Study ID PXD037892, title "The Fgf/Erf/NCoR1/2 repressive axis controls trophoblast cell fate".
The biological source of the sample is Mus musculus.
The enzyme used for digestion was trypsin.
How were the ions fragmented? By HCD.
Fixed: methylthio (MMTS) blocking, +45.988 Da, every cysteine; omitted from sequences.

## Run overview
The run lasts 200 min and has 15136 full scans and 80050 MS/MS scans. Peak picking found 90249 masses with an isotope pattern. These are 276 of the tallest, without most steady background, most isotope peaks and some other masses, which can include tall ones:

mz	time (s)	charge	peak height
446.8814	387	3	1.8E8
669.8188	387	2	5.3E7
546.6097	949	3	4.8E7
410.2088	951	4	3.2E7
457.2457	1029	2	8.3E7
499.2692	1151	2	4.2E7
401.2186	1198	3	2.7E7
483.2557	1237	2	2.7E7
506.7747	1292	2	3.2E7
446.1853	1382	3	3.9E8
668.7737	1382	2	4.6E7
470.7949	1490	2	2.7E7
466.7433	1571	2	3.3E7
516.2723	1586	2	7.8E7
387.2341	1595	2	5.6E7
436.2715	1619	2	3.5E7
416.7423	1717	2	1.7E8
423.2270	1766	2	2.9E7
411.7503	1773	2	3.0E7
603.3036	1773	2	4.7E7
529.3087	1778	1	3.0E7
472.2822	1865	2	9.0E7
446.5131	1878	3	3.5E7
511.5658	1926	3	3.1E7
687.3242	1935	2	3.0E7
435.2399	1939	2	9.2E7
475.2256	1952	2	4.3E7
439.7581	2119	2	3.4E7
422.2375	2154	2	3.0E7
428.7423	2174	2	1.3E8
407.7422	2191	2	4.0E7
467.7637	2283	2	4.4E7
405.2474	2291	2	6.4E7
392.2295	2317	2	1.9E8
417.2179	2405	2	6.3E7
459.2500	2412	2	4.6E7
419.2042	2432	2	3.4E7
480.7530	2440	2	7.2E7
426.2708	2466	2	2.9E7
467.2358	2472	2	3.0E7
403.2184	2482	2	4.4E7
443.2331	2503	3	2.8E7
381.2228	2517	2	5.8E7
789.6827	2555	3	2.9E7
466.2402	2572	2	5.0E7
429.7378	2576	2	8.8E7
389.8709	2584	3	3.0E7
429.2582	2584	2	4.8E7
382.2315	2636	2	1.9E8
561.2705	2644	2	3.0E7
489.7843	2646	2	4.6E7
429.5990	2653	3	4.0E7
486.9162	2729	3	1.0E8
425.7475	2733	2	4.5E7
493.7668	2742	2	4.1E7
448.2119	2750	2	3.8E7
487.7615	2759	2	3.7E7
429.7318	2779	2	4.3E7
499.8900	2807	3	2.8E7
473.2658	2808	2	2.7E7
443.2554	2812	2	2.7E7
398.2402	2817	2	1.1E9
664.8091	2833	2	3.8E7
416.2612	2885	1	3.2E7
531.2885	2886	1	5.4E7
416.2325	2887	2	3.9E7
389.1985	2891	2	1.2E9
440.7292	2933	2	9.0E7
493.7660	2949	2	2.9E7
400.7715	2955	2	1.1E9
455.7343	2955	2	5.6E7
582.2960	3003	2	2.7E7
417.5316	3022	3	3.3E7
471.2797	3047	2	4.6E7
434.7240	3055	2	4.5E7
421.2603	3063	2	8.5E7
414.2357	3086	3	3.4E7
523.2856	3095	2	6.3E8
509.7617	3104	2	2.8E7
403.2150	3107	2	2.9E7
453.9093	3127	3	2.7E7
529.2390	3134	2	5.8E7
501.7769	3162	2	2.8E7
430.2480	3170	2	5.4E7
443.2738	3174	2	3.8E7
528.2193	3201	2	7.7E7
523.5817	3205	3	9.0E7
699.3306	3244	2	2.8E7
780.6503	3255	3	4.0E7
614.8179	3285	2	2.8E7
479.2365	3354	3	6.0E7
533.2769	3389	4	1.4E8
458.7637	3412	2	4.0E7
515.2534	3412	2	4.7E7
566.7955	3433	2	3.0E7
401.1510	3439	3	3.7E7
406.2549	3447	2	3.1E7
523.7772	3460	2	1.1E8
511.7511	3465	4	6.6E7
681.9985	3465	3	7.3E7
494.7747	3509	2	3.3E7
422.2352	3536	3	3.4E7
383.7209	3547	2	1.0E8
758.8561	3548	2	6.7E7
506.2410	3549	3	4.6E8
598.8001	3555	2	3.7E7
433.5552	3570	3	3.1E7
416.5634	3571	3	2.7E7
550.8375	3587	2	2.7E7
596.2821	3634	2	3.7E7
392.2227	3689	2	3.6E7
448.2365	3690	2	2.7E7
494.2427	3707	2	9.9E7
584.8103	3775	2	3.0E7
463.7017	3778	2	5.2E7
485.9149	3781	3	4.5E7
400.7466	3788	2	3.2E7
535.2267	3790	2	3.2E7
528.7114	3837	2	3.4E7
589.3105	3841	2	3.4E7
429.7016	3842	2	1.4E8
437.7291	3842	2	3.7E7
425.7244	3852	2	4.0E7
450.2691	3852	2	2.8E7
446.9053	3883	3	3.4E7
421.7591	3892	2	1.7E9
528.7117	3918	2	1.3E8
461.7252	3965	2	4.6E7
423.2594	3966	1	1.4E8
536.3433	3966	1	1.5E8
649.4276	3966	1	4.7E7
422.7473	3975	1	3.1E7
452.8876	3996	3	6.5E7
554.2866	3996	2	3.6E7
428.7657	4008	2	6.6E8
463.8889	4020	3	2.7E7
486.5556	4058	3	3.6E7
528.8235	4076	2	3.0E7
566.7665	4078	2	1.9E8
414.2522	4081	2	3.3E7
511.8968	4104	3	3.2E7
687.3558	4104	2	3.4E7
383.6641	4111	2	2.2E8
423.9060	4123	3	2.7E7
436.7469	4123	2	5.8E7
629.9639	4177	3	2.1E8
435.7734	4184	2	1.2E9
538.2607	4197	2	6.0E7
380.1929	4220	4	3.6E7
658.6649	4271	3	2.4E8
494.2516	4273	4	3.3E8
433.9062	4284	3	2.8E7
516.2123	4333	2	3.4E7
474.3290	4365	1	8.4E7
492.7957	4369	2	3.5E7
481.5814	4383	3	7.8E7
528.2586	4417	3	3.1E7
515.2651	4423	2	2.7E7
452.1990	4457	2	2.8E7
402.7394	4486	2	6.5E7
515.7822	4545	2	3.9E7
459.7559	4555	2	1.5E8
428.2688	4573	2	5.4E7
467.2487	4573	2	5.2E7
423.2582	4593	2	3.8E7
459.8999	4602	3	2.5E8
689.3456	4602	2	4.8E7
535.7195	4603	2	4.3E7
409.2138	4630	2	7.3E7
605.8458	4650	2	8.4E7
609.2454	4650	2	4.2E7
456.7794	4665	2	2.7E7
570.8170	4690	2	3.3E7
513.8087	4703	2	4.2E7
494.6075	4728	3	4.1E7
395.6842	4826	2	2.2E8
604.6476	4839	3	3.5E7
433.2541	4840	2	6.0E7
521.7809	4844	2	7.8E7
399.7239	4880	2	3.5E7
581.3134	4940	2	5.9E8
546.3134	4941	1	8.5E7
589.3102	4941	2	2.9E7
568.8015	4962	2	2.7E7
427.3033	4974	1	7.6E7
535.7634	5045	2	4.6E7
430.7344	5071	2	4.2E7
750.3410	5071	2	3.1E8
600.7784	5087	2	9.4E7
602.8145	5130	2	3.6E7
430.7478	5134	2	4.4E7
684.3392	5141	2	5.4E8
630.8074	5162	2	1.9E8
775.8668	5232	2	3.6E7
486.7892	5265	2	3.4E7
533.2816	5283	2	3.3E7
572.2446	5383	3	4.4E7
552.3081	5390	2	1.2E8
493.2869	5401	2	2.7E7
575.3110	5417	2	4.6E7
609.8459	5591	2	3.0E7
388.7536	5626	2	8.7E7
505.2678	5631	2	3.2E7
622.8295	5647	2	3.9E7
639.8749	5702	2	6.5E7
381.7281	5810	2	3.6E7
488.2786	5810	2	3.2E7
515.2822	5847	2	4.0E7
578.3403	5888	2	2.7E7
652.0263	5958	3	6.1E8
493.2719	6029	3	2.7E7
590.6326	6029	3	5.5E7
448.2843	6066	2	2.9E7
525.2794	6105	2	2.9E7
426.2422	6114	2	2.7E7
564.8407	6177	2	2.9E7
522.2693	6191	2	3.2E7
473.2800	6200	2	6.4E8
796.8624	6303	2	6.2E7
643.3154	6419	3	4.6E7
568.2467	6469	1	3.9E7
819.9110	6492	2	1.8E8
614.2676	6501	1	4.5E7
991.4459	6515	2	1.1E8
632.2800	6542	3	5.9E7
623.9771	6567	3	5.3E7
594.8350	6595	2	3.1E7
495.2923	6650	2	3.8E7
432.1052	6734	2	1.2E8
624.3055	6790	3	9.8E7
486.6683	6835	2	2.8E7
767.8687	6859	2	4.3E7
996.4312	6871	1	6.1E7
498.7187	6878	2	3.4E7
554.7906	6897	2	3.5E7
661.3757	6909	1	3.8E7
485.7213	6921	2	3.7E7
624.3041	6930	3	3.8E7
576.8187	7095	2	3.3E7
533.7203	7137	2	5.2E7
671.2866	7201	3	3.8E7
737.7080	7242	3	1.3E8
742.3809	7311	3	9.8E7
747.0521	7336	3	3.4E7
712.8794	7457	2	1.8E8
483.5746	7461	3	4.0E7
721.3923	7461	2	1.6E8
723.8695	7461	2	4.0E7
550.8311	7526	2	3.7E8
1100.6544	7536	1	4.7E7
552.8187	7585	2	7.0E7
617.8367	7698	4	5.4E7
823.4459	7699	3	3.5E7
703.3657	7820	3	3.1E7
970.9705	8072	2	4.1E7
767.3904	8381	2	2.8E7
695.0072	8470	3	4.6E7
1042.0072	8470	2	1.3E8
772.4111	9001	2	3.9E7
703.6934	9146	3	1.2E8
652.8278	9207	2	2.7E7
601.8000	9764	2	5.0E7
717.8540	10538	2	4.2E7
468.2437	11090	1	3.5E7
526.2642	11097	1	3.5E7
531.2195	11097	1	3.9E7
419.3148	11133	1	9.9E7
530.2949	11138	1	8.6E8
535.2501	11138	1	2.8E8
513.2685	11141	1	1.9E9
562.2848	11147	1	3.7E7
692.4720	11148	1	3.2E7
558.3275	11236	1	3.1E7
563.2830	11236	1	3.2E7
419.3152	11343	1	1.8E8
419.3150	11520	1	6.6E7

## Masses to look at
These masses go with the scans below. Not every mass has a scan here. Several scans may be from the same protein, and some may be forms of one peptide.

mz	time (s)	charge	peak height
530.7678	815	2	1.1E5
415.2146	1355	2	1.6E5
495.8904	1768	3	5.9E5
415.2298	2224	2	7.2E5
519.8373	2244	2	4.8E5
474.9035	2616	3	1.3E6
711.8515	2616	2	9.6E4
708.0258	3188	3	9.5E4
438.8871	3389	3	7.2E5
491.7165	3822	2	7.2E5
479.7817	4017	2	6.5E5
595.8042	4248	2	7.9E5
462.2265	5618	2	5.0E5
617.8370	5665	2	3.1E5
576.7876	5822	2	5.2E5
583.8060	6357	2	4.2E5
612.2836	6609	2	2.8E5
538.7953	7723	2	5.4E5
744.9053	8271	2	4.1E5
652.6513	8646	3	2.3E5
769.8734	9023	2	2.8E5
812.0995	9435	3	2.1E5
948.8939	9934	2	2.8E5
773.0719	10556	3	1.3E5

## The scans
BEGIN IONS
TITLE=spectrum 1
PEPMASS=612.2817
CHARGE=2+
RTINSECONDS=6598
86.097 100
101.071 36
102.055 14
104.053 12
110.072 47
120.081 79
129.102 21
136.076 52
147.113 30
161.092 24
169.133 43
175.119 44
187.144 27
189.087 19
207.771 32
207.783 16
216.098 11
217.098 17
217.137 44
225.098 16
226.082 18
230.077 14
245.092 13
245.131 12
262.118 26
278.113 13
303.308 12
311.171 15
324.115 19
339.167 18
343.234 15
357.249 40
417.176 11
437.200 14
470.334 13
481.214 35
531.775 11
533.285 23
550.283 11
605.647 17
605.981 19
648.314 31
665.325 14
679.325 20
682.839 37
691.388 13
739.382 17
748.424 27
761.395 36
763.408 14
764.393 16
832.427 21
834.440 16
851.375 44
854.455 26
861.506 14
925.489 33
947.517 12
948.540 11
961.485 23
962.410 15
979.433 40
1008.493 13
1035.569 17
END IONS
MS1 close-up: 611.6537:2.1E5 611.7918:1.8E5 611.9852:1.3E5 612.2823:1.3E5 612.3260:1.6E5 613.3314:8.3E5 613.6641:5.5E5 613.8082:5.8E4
Peak identities:
* 175.12 = y1 +R
* 437.20 = y3 +CL
* 550.28 = y4 +I
* 679.33 = y5 +E
* 851.38 = y7 +GD
* 979.43 = y8 +Q
* 245.13 = b2 +LM
* 962.41 = y8-NH3
* 481.21 = y8-H2O²⁺
* 217.14 = a2
* 86.10 = imm(L/I)
* 101.07 = imm(Q)
* 102.06 = imm(E)
* 104.05 = imm(M)
Call: LMQGDEICLR
Probability: 99%
Source protein: Regulator of nonsense transcripts 1 (Upf1, Q9EPU0)

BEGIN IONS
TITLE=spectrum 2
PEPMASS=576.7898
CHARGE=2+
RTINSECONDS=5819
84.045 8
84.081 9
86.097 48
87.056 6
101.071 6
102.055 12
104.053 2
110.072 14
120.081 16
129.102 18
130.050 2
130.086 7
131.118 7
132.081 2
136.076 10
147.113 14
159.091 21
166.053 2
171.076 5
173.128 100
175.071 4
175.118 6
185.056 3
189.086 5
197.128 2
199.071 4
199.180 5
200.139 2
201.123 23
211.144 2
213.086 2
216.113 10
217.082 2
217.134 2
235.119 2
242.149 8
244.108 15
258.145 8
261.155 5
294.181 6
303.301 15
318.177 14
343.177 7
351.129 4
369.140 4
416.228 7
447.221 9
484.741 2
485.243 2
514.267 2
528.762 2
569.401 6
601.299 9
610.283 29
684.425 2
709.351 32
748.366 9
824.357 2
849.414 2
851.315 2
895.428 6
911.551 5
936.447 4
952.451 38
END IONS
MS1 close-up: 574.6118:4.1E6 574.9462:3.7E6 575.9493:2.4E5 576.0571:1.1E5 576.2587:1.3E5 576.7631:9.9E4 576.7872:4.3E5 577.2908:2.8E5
Peak identities:
* 147.11 = y1 +K
* 261.16 = y2 +N
* 318.18 = y3 +G
* 447.22 = y4 +E
* 610.28 = y5 +Y
* 709.35 = y6 +V
* 895.43 = y7 +W
* 952.45 = y8 +G
* 201.12 = b2 +SL
* 258.15 = b3 +G
* 129.10 = y1-H2O
* 130.09 = y1-NH3
* 173.13 = a2
* 216.11 = internal GW-CO
* 244.11 = internal GW
* 343.18 = internal GWV
* 84.05 = imm(E-H2O)
* 84.08 = imm(K-NH3)
* 86.10 = imm(L/I)
* 87.06 = imm(N)
* 102.06 = imm(E)
* 136.08 = imm(Y)
* 159.09 = imm(W)
Call: SLGWVYEGNK
Probability: 99%
Source protein: F-box/WD repeat-containing protein 8 (Fbxw8, Q8BIA4)

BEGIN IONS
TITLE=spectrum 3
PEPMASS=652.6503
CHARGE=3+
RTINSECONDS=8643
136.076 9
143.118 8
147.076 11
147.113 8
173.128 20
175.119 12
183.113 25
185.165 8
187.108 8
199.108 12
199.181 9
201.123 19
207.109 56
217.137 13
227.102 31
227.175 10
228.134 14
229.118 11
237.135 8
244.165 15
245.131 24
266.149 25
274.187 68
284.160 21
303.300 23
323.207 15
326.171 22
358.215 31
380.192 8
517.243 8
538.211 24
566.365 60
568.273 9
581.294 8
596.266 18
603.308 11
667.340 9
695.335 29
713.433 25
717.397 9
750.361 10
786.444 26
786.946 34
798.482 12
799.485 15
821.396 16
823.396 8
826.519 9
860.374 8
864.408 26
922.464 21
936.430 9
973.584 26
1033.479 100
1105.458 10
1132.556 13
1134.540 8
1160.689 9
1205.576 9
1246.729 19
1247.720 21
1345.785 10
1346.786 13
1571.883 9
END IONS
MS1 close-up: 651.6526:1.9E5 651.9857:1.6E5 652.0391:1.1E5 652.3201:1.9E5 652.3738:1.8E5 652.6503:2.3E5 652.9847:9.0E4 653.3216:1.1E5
Peak identities:
* 175.12 = y1 +R
* 274.19 = y2 +V
* 538.21 = y4 +CD
* 750.36 = y6 +VL
* 821.40 = y7 +A
* 936.43 = y8 +D
* 1033.48 = y9 +P
* 517.24 = y9²⁺
* 1132.56 = y10 +V
* 864.41 = y15²⁺
* 228.13 = b3 +GAV
* 823.40 = b8
* 922.46 = b9 +V
* 1134.54 = b11 +PD
* 1205.58 = b12 +A
* 380.19 = internal LEH
Call: GAVSELEHVPDAVLCDVR with an M+1 precursor
Probability: 99%
Source protein: F-box/WD repeat-containing protein 8 (Fbxw8, Q8BIA4)

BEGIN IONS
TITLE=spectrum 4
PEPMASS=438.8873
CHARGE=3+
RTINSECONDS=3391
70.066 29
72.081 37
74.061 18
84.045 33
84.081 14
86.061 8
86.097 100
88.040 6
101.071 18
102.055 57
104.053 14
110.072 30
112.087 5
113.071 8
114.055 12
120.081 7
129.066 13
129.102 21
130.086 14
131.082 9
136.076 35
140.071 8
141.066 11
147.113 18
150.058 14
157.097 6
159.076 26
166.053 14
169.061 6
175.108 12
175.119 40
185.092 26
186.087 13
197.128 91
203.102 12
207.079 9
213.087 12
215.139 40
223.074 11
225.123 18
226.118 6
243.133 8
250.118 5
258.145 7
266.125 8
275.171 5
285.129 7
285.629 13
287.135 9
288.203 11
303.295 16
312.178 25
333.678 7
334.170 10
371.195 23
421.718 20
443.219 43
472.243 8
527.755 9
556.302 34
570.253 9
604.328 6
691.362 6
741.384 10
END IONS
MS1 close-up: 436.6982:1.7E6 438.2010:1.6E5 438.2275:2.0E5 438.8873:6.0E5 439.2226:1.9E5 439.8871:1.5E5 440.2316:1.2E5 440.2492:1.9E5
Peak identities:
* 175.12 = y1 +R
* 312.18 = y2 +H
* 443.22 = y3 +M
* 556.30 = y4 +I
* 741.38 = y6 +GQ
* 371.20 = y6²⁺
* 421.72 = y7²⁺ +T
* 472.24 = y8²⁺ +T
* 243.13 = b2 +EL
* 334.17 = y5-NH3²⁺
* 527.76 = y9-H2O²⁺
* 225.12 = b2-H2O
* 102.06 = a1
* 215.14 = a2
* 131.08 = internal TG-CO
* 141.07 = internal TG-H2O
* 159.08 = internal TG
* 175.11 = internal TT-CO
* 185.09 = internal TT-H2O
* 186.09 = internal GQ
* 203.10 = internal TT
* 287.14 = internal TGQ
* 74.06 = imm(T)
* 84.05 = imm(E-H2O)
* 86.10 = imm(L/I)
* 101.07 = imm(Q)
* 104.05 = imm(M)
* 110.07 = imm(H)
* 112.09 = imm(R-NH3)
Call: ELETTGQIMHR
Probability: 99%
Source protein: Nipped-B-like protein (Nipbl, Q6KCD5)

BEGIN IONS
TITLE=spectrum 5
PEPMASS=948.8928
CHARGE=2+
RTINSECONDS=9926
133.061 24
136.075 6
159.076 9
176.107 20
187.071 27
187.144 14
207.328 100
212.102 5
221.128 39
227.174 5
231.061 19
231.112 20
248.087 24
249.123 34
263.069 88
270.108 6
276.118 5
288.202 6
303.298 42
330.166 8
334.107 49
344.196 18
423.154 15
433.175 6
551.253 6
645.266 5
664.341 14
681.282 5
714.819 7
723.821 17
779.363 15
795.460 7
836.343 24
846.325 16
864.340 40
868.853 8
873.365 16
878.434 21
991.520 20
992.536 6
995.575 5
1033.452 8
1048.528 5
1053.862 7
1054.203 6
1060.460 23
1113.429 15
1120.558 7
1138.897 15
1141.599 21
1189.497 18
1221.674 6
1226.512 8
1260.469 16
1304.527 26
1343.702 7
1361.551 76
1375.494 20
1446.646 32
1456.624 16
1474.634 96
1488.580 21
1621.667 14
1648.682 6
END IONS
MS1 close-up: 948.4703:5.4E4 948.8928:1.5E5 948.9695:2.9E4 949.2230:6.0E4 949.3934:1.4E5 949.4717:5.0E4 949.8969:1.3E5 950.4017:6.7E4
Peak identities:
* 276.12 = y3 +DAA
* 423.15 = y4 +M[+15.9949]
* 1033.45 = y10
* 1648.68 = y15
* 249.12 = b2 +FT
* 864.34 = b7
* 1060.46 = b9 +PV
* 1189.50 = b10 +E
* 1304.53 = b11 +D
* 1361.55 = b12 +G
* 681.28 = b12²⁺
* 1474.63 = b13 +I
* 1621.67 = b14 +M[+15.9949]
* 868.85 = b15²⁺ +D
* 231.11 = b2-H2O
* 344.20 = b3-H2O
* 846.33 = b7-H2O
* 1456.62 = b13-H2O
* 221.13 = a2
* 836.34 = a7
* 1446.65 = a13
* 330.17 = internal TLD
* 334.11 = internal M[+15.9949]DA
* 433.18 = internal DGIM[+15.9949]
Call: FTLDCTHPVEDGIM[+15.9949]DAA
Probability: 99%
Source protein: Large ribosomal subunit protein eL22 (Rpl22, P67984)

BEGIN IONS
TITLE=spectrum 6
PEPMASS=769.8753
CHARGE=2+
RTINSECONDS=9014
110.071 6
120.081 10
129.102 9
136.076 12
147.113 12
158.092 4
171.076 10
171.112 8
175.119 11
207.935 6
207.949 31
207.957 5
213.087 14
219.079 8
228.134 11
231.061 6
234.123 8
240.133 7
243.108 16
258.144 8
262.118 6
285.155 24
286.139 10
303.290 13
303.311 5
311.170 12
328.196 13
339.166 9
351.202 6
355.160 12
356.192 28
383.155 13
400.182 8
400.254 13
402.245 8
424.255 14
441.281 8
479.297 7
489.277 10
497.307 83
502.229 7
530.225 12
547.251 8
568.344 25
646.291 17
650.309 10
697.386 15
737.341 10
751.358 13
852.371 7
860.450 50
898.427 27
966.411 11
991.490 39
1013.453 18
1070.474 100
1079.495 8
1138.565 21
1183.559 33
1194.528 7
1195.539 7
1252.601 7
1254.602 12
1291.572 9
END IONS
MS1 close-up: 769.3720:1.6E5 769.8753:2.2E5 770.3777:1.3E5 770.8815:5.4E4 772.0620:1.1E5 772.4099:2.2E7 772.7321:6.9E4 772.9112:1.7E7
Peak identities:
* 175.12 = y1 +R
* 402.25 = y3 +NI
* 650.31 = y5 +CV
* 751.36 = y6 +T
* 898.43 = y7 +F
* 1013.45 = y8 +D
* 1070.47 = y9 +G
* 1183.56 = y10 +L
* 1254.60 = y11 +A
* 171.11 = b2 +LG
* 285.16 = b3 +N
* 356.19 = b4 +A
* 158.09 = y1-NH3
* 339.17 = b4-NH3
* 328.20 = a4
* 243.11 = internal GNA
* 286.14 = internal LGD
* 120.08 = imm(F)
Call: LGNALGDFTCVNIR
Probability: 99%
Source protein: F-box/WD repeat-containing protein 8 (Fbxw8, Q8BIA4)

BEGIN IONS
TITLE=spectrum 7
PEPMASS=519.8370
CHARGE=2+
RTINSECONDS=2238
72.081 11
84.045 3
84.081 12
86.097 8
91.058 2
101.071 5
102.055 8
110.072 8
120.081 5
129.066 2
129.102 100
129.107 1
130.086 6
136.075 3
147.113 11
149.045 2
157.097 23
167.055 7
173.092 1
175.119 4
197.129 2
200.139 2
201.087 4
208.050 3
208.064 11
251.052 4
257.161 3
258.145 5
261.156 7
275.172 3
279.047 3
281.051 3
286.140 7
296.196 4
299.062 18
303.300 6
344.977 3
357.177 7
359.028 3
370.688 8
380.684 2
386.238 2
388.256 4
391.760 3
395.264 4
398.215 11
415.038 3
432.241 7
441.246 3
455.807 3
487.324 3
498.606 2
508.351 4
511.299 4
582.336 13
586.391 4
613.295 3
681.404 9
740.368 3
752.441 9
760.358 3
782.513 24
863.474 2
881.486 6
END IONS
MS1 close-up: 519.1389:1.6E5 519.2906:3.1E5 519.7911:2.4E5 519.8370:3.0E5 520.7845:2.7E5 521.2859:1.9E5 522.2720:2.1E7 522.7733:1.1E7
Peak identities:
* 147.11 = y1 +K
* 275.17 = y2 +Q
* 388.26 = y3 +L
* 487.32 = y4 +V
* 586.39 = y5 +V
* 782.51 = y7 +PV
* 391.76 = y7²⁺
* 455.81 = y8²⁺ +K
* 129.07 = b2 +GA
* 257.16 = b3 +K
* 129.10 = y1-H2O
* 130.09 = y1-NH3
* 258.15 = y2-NH3
* 101.07 = a2
* 296.20 = internal PVV
* 395.26 = internal PVVV
* 508.35 = internal PVVVL
* 72.08 = imm(V)
* 84.05 = imm(Q-NH3)
* 84.08 = imm(K-NH3)
* 86.10 = imm(L/I)
Call: GAKPVVVLQK
Probability: 99%
Source protein: Nipped-B-like protein (Nipbl, Q6KCD5)

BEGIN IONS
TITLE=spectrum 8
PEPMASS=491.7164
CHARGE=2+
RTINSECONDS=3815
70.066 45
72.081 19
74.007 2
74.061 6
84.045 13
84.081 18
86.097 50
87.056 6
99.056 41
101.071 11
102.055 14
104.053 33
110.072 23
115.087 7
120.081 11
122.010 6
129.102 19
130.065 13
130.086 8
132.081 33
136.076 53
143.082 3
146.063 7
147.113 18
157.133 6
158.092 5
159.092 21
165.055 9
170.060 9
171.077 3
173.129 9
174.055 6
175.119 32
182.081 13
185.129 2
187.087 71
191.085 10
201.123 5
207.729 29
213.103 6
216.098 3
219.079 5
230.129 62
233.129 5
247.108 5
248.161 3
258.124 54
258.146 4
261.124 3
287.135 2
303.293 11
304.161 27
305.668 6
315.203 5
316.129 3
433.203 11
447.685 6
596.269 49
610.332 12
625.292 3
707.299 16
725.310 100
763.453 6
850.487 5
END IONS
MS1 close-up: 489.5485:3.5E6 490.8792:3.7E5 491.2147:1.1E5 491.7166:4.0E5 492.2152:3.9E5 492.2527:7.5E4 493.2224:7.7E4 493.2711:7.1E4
Peak identities:
* 175.12 = y1 +R
* 304.16 = y2 +E
* 433.20 = y3 +E
* 596.27 = y4 +Y
* 725.31 = y5 +E
* 258.12 = b2 +AW
* 158.09 = y1-NH3
* 287.14 = y2-NH3
* 707.30 = y5-H2O
* 447.69 = y6-NH3²⁺
* 230.13 = a2
* 84.05 = imm(E-H2O)
* 102.06 = imm(E)
* 136.08 = imm(Y)
* 159.09 = imm(W)
Call: AWEYEER
Probability: 98%
Source protein: Nipped-B-like protein (Nipbl, Q6KCD5)

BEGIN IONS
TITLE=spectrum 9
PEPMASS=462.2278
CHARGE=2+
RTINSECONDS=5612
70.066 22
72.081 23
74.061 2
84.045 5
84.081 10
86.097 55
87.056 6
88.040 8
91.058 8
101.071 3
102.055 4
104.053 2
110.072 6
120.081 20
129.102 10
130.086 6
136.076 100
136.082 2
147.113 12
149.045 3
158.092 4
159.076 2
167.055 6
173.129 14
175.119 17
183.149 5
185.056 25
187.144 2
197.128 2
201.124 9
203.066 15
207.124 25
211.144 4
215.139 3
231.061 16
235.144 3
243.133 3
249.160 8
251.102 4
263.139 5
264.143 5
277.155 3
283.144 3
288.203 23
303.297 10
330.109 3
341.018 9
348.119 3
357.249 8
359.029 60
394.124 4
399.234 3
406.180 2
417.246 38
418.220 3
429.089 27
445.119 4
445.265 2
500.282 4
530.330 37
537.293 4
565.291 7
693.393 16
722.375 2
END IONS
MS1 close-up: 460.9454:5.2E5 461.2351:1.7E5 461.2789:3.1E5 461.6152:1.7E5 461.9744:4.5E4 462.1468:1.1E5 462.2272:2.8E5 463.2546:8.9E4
Peak identities:
* 175.12 = y1 +R
* 288.20 = y2 +L
* 417.25 = y3 +E
* 530.33 = y4 +I
* 693.39 = y5 +Y
* 231.06 = b2 +DD
* 394.12 = b3 +Y
* 158.09 = y1-NH3
* 399.23 = y3-H2O
* 88.04 = a1
* 203.07 = a2
* 215.14 = internal IE-CO
* 243.13 = internal IE
* 249.16 = internal YI-CO
* 277.16 = internal YI
* 84.05 = imm(E-H2O)
* 86.10 = imm(L/I)
* 102.06 = imm(E)
* 136.08 = imm(Y)
Call: DDYIELR
Probability: 98%
Source protein: m7GpppN-mRNA hydrolase (Dcp2, Q9CYC6)

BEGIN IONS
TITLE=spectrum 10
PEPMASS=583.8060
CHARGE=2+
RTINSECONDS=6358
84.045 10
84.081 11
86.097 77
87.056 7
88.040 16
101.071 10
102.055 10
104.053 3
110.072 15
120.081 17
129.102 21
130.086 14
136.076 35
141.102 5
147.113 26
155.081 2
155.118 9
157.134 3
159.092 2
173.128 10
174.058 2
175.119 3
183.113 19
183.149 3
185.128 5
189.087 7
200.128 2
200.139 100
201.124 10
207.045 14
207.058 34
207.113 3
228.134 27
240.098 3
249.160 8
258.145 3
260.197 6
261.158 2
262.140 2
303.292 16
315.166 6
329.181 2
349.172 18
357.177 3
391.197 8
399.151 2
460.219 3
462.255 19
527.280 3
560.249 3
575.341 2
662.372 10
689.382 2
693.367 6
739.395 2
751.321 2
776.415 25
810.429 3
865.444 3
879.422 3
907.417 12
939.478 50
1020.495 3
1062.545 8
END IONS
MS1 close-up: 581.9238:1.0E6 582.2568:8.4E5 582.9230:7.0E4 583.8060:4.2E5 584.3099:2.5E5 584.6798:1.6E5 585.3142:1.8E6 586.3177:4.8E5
Peak identities:
* 147.11 = y1 +K
* 262.14 = y2 +D
* 349.17 = y3 +S
* 462.26 = y4 +L
* 575.34 = y5 +I
* 662.37 = y6 +S
* 776.42 = y7 +N
* 939.48 = y8 +Y
* 228.13 = b2 +NL
* 391.20 = b3 +Y
* 1020.50 = b9
* 129.10 = y1-H2O
* 130.09 = y1-NH3
* 87.06 = a1
* 200.14 = a2
* 173.13 = internal SI-CO
* 183.11 = internal SI-H2O
* 201.12 = internal SI
* 315.17 = internal NSI
* 84.08 = imm(K-NH3)
* 86.10 = imm(L/I)
* 88.04 = imm(D)
* 136.08 = imm(Y)
Call: NLYNSILSDK
Probability: 99%
Source protein: Nipped-B-like protein (Nipbl, Q6KCD5)

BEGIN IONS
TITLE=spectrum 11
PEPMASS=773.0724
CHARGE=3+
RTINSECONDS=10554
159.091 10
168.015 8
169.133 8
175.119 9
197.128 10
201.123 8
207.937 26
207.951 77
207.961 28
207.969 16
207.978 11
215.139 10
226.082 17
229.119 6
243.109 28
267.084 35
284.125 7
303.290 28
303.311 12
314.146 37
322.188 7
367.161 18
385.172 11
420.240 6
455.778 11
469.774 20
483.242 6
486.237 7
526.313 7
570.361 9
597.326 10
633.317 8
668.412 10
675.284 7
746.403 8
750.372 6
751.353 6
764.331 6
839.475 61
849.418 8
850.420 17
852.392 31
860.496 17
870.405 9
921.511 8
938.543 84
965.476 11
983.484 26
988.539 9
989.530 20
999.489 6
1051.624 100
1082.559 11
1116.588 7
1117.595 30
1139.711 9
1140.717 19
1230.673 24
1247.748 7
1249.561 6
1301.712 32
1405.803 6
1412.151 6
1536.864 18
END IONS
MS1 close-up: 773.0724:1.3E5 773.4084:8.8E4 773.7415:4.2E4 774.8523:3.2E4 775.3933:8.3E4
Peak identities: nothing assigned
Call: none found

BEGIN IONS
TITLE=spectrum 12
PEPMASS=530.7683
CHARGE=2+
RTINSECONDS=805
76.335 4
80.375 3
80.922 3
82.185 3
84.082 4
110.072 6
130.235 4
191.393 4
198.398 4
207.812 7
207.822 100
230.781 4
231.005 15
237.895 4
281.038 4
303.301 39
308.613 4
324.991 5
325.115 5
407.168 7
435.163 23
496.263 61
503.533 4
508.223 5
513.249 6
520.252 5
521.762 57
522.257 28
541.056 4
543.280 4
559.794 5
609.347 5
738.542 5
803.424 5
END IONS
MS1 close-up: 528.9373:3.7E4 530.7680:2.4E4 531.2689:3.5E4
Peak identities:
* 496.26 = y4
* 609.35 = y5 +L
* 803.42 = y7 +GH
* 435.16 = b4-NH3
* 521.76 = precursor-H2O²⁺
* 522.26 = precursor-NH3²⁺
* 110.07 = imm(H)
Call: QEGHLPHSR
Probability: 60%
Source protein: F-box/WD repeat-containing protein 8 (Fbxw8, Q8BIA4), if the peptide is right

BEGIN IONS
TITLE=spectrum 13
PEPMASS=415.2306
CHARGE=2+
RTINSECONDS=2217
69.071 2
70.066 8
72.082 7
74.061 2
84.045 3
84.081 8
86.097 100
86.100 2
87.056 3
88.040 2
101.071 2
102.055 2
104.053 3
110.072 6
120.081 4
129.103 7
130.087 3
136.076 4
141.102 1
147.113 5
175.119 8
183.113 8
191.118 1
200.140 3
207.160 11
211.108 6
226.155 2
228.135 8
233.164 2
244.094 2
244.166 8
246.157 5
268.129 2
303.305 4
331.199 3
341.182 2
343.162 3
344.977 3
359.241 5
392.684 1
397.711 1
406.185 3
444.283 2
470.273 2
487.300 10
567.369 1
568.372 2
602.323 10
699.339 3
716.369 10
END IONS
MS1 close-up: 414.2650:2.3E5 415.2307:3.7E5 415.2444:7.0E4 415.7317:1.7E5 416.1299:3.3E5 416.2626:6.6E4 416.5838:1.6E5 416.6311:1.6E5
Peak identities:
* 175.12 = y1 +R
* 246.16 = y2 +A
* 359.24 = y3 +L
* 487.30 = y4 +Q
* 602.32 = y5 +D
* 716.37 = y6 +N
* 228.14 = b2 +IN
* 343.16 = b3 +D
* 470.27 = y4-NH3
* 699.34 = y6-NH3
* 211.11 = b2-NH3
* 200.14 = a2
* 244.09 = internal DQ
* 84.05 = imm(Q-NH3)
* 86.10 = imm(L/I)
* 87.06 = imm(N)
* 88.04 = imm(D)
* 101.07 = imm(Q)
Call: INDQLAR
Probability: 99%
Source protein: m7GpppN-mRNA hydrolase (Dcp2, Q9CYC6)

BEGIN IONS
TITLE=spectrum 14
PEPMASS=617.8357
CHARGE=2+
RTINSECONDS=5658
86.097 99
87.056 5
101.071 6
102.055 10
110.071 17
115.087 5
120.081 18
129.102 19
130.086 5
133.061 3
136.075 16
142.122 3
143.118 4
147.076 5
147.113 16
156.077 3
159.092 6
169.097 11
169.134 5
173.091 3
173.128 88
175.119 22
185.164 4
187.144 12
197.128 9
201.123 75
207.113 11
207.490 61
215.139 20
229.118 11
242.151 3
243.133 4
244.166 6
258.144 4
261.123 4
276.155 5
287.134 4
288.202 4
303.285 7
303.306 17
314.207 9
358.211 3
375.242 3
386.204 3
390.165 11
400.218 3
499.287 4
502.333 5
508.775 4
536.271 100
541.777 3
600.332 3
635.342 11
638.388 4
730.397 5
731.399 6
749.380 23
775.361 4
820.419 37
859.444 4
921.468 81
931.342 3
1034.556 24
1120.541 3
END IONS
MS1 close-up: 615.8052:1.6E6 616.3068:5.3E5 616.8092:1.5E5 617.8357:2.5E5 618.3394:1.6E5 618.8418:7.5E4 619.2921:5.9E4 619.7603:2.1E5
Peak identities:
* 147.11 = y1 +K
* 276.16 = y2 +E
* 536.27 = y4 +PY
* 635.34 = y5 +V
* 749.38 = y6 +N
* 820.42 = y7 +A
* 921.47 = y8 +T
* 1034.56 = y9 +I
* 201.12 = b2 +SL
* 314.21 = b3 +I
* 600.33 = b6 +TAN
* 129.10 = y1-H2O
* 130.09 = y1-NH3
* 258.14 = y2-H2O
* 508.78 = y9-H2O²⁺
* 173.13 = a2
* 169.13 = internal VP-CO
* 173.09 = internal TA
* 187.14 = internal IT-CO
* 197.13 = internal VP
* 215.14 = internal IT
* 261.12 = internal PY
* 287.13 = internal TAN
* 386.20 = internal TANV
* 390.17 = internal PYE
* 400.22 = internal ITAN
* 86.10 = imm(L/I)
* 87.06 = imm(N)
* 102.06 = imm(E)
* 136.08 = imm(Y)
Call: SLITANVPYEK
Probability: 99%
Source protein: F-box/WD repeat-containing protein 8 (Fbxw8, Q8BIA4)

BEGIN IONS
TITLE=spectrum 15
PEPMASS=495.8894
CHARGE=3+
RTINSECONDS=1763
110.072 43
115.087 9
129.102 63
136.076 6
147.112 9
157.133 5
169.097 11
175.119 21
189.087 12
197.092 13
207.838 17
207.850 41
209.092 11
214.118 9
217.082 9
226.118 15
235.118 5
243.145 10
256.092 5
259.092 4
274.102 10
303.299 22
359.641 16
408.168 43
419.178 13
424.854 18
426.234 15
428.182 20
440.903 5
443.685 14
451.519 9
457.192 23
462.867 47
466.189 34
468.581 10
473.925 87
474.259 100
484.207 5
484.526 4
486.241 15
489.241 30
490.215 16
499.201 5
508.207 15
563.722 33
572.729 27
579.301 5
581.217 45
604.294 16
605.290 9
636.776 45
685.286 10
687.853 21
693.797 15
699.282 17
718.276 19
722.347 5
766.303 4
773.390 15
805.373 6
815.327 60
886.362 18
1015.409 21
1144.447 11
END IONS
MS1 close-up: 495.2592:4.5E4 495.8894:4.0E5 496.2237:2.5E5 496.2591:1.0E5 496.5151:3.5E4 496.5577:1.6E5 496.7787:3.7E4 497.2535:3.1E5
Peak identities:
* 175.12 = y1 +R
* 466.19 = y4 +CAA
* 581.22 = y5 +D
* 718.28 = y6 +H
* 359.64 = y6²⁺
* 815.33 = y7 +P
* 408.17 = y7²⁺
* 886.36 = y8 +A
* 443.69 = y8²⁺
* 1015.41 = y9 +E
* 508.21 = y9²⁺
* 1144.45 = y10 +E
* 572.73 = y10²⁺
* 636.78 = y11²⁺ +K
* 424.85 = y11³⁺
* 693.80 = y12²⁺ +N
* 462.87 = y12³⁺
* 214.12 = b2 +VN
* 499.20 = y9-H2O²⁺
* 563.72 = y10-H2O²⁺
* 685.29 = y12-NH3²⁺
* 197.09 = b2-NH3
* 490.22 = precursor-NH3³⁺
* 169.10 = internal AP
* 235.12 = internal PH
* 243.15 = internal NK
* 259.09 = internal EE
* 110.07 = imm(H)
Call: VNKEEAPHDCAAR
Probability: 99%
Source protein: m7GpppN-mRNA hydrolase (Dcp2, Q9CYC6)

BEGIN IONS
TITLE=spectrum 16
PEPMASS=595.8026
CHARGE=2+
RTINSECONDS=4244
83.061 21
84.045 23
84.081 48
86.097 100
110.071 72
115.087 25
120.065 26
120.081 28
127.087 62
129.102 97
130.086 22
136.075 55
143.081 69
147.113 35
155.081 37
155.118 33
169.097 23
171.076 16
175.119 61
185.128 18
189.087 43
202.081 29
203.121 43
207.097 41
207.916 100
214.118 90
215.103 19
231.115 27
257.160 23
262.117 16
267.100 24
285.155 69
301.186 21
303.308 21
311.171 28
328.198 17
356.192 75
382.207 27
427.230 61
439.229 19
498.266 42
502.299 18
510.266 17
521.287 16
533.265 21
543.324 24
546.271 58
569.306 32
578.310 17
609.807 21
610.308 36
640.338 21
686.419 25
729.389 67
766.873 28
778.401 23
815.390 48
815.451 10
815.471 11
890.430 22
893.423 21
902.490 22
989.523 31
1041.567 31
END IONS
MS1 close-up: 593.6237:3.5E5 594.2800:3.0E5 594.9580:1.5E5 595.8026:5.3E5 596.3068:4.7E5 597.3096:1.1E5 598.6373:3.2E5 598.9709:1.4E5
Peak identities:
* 175.12 = y1 +R
* 502.30 = y4 +LVD
* 686.42 = y6 +AL
* 815.47 = y7 +E
* 902.49 = y8 +S
* 989.52 = y9 +S
* 202.08 = b2 +SN
* 84.05 = imm(E-H2O)
* 86.10 = imm(L/I)
Call: SNSSEALLVDR
Probability: 90%
Source protein: Coiled-coil domain-containing protein 120 (Ccdc120, A2AEV7)

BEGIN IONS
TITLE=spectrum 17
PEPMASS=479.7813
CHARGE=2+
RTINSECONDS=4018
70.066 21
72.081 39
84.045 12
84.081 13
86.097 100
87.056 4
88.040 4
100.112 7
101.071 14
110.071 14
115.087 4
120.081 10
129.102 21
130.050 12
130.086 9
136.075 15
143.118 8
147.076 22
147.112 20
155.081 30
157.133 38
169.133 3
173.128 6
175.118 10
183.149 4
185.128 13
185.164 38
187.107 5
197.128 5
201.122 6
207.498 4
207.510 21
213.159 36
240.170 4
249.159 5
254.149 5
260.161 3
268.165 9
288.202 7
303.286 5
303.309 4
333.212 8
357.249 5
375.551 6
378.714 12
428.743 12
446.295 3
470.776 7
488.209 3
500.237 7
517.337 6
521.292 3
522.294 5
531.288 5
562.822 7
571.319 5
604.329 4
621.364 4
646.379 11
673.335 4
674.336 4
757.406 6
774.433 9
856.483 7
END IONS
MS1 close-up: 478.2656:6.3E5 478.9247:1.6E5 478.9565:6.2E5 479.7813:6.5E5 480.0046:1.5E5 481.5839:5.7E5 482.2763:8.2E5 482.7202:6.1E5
Peak identities:
* 147.11 = y1 +K
* 333.21 = y3 +SV
* 446.30 = y4 +L
* 517.34 = y5 +A
* 646.38 = y6 +E
* 774.43 = y7 +Q
* 185.13 = b2 +AL
* 129.10 = y1-H2O
* 130.09 = y1-NH3
* 757.41 = y7-NH3
* 378.71 = y7-H2O²⁺
* 157.13 = a2
* 470.78 = precursor-H2O²⁺
* 72.08 = imm(V)
* 84.05 = imm(E-H2O)
* 84.08 = imm(K-NH3)
* 86.10 = imm(L/I)
* 101.07 = imm(Q)
Call: ALQEALSVK
Probability: 99%
Source protein: Coiled-coil domain-containing protein 120 (Ccdc120, A2AEV7)

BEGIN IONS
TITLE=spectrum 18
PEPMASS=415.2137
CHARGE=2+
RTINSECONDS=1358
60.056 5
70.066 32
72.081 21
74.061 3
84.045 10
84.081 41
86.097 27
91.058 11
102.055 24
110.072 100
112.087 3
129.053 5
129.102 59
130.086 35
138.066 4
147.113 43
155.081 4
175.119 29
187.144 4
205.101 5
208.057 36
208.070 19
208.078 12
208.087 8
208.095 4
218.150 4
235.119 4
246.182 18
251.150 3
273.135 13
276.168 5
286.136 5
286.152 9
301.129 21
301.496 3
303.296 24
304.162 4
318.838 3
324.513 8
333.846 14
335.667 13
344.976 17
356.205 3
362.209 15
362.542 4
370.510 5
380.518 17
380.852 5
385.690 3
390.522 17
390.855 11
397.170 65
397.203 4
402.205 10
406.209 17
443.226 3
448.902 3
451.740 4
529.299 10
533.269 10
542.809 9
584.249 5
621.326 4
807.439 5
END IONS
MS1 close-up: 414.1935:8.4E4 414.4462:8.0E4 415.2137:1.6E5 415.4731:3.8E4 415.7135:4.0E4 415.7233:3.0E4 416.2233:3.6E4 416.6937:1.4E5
Peak identities:
* 147.11 = y1 +K
* 246.18 = y2 +V
* 529.30 = y5 +GPE
* 301.13 = b2 +HY
* 584.25 = b5 +GPE
* 129.10 = y1-H2O
* 130.09 = y1-NH3
* 273.14 = a2
* 406.21 = precursor-H2O²⁺
* 70.07 = imm(P)
* 72.08 = imm(V)
* 84.05 = imm(E-H2O)
* 84.08 = imm(K-NH3)
* 102.06 = imm(E)
* 110.07 = imm(H)
Call: HYGPEVK
Probability: 50%
Source protein: Dedicator of cytokinesis protein 9 (Dock9, Q8BIK4), if the peptide is right

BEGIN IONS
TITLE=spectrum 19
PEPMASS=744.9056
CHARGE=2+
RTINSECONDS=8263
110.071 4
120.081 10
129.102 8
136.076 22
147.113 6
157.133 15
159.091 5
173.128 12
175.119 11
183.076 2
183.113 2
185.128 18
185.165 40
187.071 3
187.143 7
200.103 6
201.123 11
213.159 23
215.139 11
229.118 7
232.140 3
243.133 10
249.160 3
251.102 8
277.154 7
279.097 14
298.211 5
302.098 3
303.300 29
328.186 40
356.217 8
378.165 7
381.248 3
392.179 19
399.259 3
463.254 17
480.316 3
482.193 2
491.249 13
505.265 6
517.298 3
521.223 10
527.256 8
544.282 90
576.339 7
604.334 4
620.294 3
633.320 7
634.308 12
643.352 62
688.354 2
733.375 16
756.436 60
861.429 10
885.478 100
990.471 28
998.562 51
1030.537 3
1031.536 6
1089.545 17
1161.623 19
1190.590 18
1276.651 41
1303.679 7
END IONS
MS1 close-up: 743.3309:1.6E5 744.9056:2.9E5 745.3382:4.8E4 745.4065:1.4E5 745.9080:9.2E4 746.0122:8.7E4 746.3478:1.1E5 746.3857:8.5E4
Peak identities:
* 175.12 = y1 +R
* 232.14 = y2 +G
* 544.28 = y5 +PNT
* 643.35 = y6 +V
* 756.44 = y7 +I
* 885.48 = y8 +E
* 998.56 = y9 +L
* 1161.62 = y10 +Y
* 1276.65 = y11 +D
* 213.16 = b2 +LV
* 328.19 = b3 +D
* 491.25 = b4 +Y
* 604.33 = b5 +L
* 733.38 = b6 +E
* 527.26 = y5-NH3
* 185.17 = a2
* 463.25 = a4
* 576.34 = a5
* 215.14 = internal LE-CO
* 243.13 = internal LE
* 249.16 = internal YL-CO
* 251.10 = internal DY-CO
* 277.15 = internal YL
* 279.10 = internal DY
* 356.22 = internal LEI
* 378.17 = internal VDY
* 392.18 = internal DYL
* 521.22 = internal DYLE
* 136.08 = imm(Y)
Call: LVDYLEIVPNTGR
Probability: 99%
Source protein: F-box/WD repeat-containing protein 8 (Fbxw8, Q8BIA4)
Further peaks fit a co-eluting peptide: AILTVEDLTEVER [z=2] - b2 185.13, b3 298.21, b4 399.26, y5 633.32, y7 861.43, y8 990.47, y9 1089.55, y10 1190.59, y11 1303.68

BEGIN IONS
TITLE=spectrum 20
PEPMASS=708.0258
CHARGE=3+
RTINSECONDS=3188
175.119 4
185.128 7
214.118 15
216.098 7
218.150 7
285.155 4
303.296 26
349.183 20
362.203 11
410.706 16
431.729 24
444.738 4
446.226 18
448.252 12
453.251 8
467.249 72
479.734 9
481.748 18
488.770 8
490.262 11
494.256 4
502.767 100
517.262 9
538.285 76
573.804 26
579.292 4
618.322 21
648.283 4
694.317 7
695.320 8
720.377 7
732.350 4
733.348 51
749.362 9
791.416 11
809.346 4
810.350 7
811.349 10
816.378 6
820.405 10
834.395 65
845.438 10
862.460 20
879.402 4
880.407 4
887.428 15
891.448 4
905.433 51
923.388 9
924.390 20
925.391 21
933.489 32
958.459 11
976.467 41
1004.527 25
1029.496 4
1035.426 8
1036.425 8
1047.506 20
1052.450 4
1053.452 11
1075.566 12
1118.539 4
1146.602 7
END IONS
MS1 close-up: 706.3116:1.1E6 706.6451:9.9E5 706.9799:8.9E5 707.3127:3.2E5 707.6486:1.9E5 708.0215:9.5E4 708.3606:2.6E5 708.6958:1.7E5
Peak identities: nothing assigned
Call: unidentified

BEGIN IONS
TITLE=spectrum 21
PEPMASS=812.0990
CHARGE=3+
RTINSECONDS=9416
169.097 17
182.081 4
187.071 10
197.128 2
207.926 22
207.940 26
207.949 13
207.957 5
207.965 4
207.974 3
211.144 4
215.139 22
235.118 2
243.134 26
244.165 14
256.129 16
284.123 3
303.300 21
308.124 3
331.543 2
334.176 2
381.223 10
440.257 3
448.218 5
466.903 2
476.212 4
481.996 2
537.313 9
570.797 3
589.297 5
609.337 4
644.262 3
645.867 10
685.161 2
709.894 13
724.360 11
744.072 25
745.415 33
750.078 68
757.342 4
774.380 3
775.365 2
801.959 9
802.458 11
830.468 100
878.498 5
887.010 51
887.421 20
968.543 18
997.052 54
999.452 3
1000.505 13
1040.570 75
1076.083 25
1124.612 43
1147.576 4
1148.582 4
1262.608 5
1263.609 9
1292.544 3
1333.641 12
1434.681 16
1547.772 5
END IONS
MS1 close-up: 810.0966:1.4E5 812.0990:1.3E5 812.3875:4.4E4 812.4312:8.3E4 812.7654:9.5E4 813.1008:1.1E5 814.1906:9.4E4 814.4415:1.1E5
Peak identities:
* 440.26 = y4
* 537.31 = y5 +P
* 878.50 = y9
* 645.87 = y13²⁺
* 709.89 = y14²⁺ +Q
* 745.42 = y15²⁺ +A
* 801.96 = y16²⁺ +L
* 830.47 = y17²⁺ +G
* 887.01 = y18²⁺ +L
* 968.54 = y19²⁺ +Y
* 997.05 = y20²⁺ +G
* 1040.57 = y21²⁺ +S
* 1076.08 = y22²⁺ +A
* 1124.61 = y23²⁺ +P
* 750.08 = y23³⁺
* 187.07 = b2 +GE
* 284.12 = b3 +P
* 775.37 = b8
* 644.26 = b7-H2O
* 757.34 = b8-H2O
* 256.13 = a3
* 169.10 = internal PA
* 215.14 = internal LE-CO
* 243.13 = internal LE
* 308.12 = internal SGY
* 334.18 = internal GYL
* 476.21 = internal PASGY
* 589.30 = internal PASGYL
* 802.46 = y16²⁺ iso1
Call: GEPASGYLGLAQGLLEGAGRPPAPR
Probability: 99%
Source protein: F-box/WD repeat-containing protein 8 (Fbxw8, Q8BIA4)

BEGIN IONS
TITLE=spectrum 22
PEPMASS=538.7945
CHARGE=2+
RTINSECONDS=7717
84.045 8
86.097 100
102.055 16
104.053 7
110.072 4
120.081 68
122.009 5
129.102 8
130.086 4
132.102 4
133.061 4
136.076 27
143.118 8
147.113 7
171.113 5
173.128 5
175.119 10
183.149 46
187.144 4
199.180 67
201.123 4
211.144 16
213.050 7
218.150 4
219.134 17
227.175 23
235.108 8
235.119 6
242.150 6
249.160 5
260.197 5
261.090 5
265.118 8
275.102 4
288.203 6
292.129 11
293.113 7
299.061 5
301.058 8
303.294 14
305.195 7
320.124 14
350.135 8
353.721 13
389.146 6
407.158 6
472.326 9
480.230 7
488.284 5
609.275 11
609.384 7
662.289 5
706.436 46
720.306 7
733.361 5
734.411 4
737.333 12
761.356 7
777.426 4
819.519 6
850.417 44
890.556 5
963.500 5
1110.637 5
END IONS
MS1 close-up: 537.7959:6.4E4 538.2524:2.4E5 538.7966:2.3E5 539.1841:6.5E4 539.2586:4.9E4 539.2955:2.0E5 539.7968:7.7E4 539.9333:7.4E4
Peak identities:
* 147.11 = y1 +K
* 218.15 = y2 +A
* 480.23 = y4 +CL
* 609.28 = y5 +E
* 737.33 = y6 +Q
* 850.42 = y7 +L
* 963.50 = y8 +I
* 227.18 = b2 +LI
* 129.10 = y1-H2O
* 130.09 = y1-NH3
* 201.12 = y2-NH3
* 720.31 = y6-NH3
* 199.18 = a2
* 84.05 = imm(E-H2O)
* 86.10 = imm(L/I)
* 102.06 = imm(E)
Call: LILQECLAK
Probability: 99%
Source protein: F-box/WD repeat-containing protein 8 (Fbxw8, Q8BIA4)

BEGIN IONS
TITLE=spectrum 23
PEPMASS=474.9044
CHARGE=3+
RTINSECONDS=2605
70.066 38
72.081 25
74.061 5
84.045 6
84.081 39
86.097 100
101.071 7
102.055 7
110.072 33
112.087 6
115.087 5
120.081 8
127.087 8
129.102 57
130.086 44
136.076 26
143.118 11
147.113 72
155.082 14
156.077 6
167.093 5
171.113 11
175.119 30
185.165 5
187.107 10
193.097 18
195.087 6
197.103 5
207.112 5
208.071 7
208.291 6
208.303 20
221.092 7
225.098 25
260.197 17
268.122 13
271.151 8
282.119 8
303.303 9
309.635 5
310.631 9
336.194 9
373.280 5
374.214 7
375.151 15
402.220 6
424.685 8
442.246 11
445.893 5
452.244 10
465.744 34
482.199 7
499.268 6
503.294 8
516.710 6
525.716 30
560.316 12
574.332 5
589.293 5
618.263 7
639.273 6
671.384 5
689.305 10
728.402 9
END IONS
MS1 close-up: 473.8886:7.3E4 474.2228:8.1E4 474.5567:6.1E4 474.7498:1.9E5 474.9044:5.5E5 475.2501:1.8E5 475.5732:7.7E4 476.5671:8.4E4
Peak identities:
* 147.11 = y1 +K
* 74.06 = y1²⁺
* 260.20 = y2 +L
* 373.28 = y3 +L
* 499.27 = y9²⁺
* 445.89 = y12³⁺ +HSN
* 225.10 = b2 +SH
* 282.12 = b5²⁺ +SNH
* 310.63 = b6²⁺ +G
* 375.15 = b7²⁺ +E
* 424.69 = b8²⁺ +V
* 525.72 = b10²⁺ +SD
* 129.10 = y1-H2O
* 130.09 = y1-NH3
* 516.71 = b10-H2O²⁺
* 197.10 = a2
* 167.09 = internal HG-CO
* 187.11 = internal VS
* 195.09 = internal HG
* 72.08 = imm(V)
* 84.05 = imm(E-H2O)
* 84.08 = imm(K-NH3)
* 86.10 = imm(L/I)
* 102.06 = imm(E)
* 110.07 = imm(H)
Call: SHSNHGEVSDLLK
Probability: 99%
Source protein: m7GpppN-mRNA hydrolase (Dcp2, Q9CYC6)

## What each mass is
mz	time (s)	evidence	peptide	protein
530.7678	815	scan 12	QEGHLPHSR (uncertain)	Fbxw8, if the peptide is right
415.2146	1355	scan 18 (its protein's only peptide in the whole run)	HYGPEVK (uncertain)	Dock9, if the peptide is right (rests on one peptide)
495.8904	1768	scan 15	VNKEEAPHDCAAR	Dcp2
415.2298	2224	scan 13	INDQLAR	Dcp2
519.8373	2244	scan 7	GAKPVVVLQK	Nipbl
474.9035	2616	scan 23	SHSNHGEVSDLLK	Dcp2
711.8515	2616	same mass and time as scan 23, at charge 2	SHSNHGEVSDLLK	Dcp2
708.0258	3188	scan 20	no label	-
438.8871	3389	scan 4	ELETTGQIMHR	Nipbl
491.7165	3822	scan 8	AWEYEER	Nipbl
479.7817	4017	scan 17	ALQEALSVK	Ccdc120
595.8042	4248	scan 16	SNSSEALLVDR	Ccdc120
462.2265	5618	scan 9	DDYIELR	Dcp2
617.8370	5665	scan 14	SLITANVPYEK	Fbxw8
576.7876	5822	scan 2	SLGWVYEGNK	Fbxw8
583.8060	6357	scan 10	NLYNSILSDK	Nipbl
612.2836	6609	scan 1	LMQGDEICLR	Upf1
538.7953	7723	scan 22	LILQECLAK	Fbxw8
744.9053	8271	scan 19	LVDYLEIVPNTGR	Fbxw8
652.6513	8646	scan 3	GAVSELEHVPDAVLCDVR with an M+1 precursor	Fbxw8
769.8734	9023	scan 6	LGNALGDFTCVNIR	Fbxw8
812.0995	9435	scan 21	GEPASGYLGLAQGLLEGAGRPPAPR	Fbxw8
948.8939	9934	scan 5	FTLDCTHPVEDGIM[+15.9949]DAA	Rpl22
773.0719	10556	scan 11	no label	-

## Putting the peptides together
- Scans 2, 3, 6, 14, 19, 21 and 22: 7 peptides of F-box/WD repeat-containing protein 8 (Fbxw8, Q8BIA4). These scans cover residues 46-70, 179-187, 200-217, 344-356, 404-413, 428-441 and 526-536 of its 598 residues. Scan 12 may belong here too.
- Scans 4, 7, 8 and 10: 4 peptides of Nipped-B-like protein (Nipbl, Q6KCD5). These scans cover residues 992-1001, 1108-1114, 1703-1713 and 2208-2217 of its 2798 residues.
- Scans 9, 13, 15 and 23: 4 peptides of m7GpppN-mRNA hydrolase (Dcp2, Q9CYC6). These scans cover residues 131-143, 160-173 and 300-312 of its 422 residues.
- Scans 16 and 17: 2 peptides of Coiled-coil domain-containing protein 120 (Ccdc120, A2AEV7). These scans cover residues 41-49 and 355-365 of its 629 residues.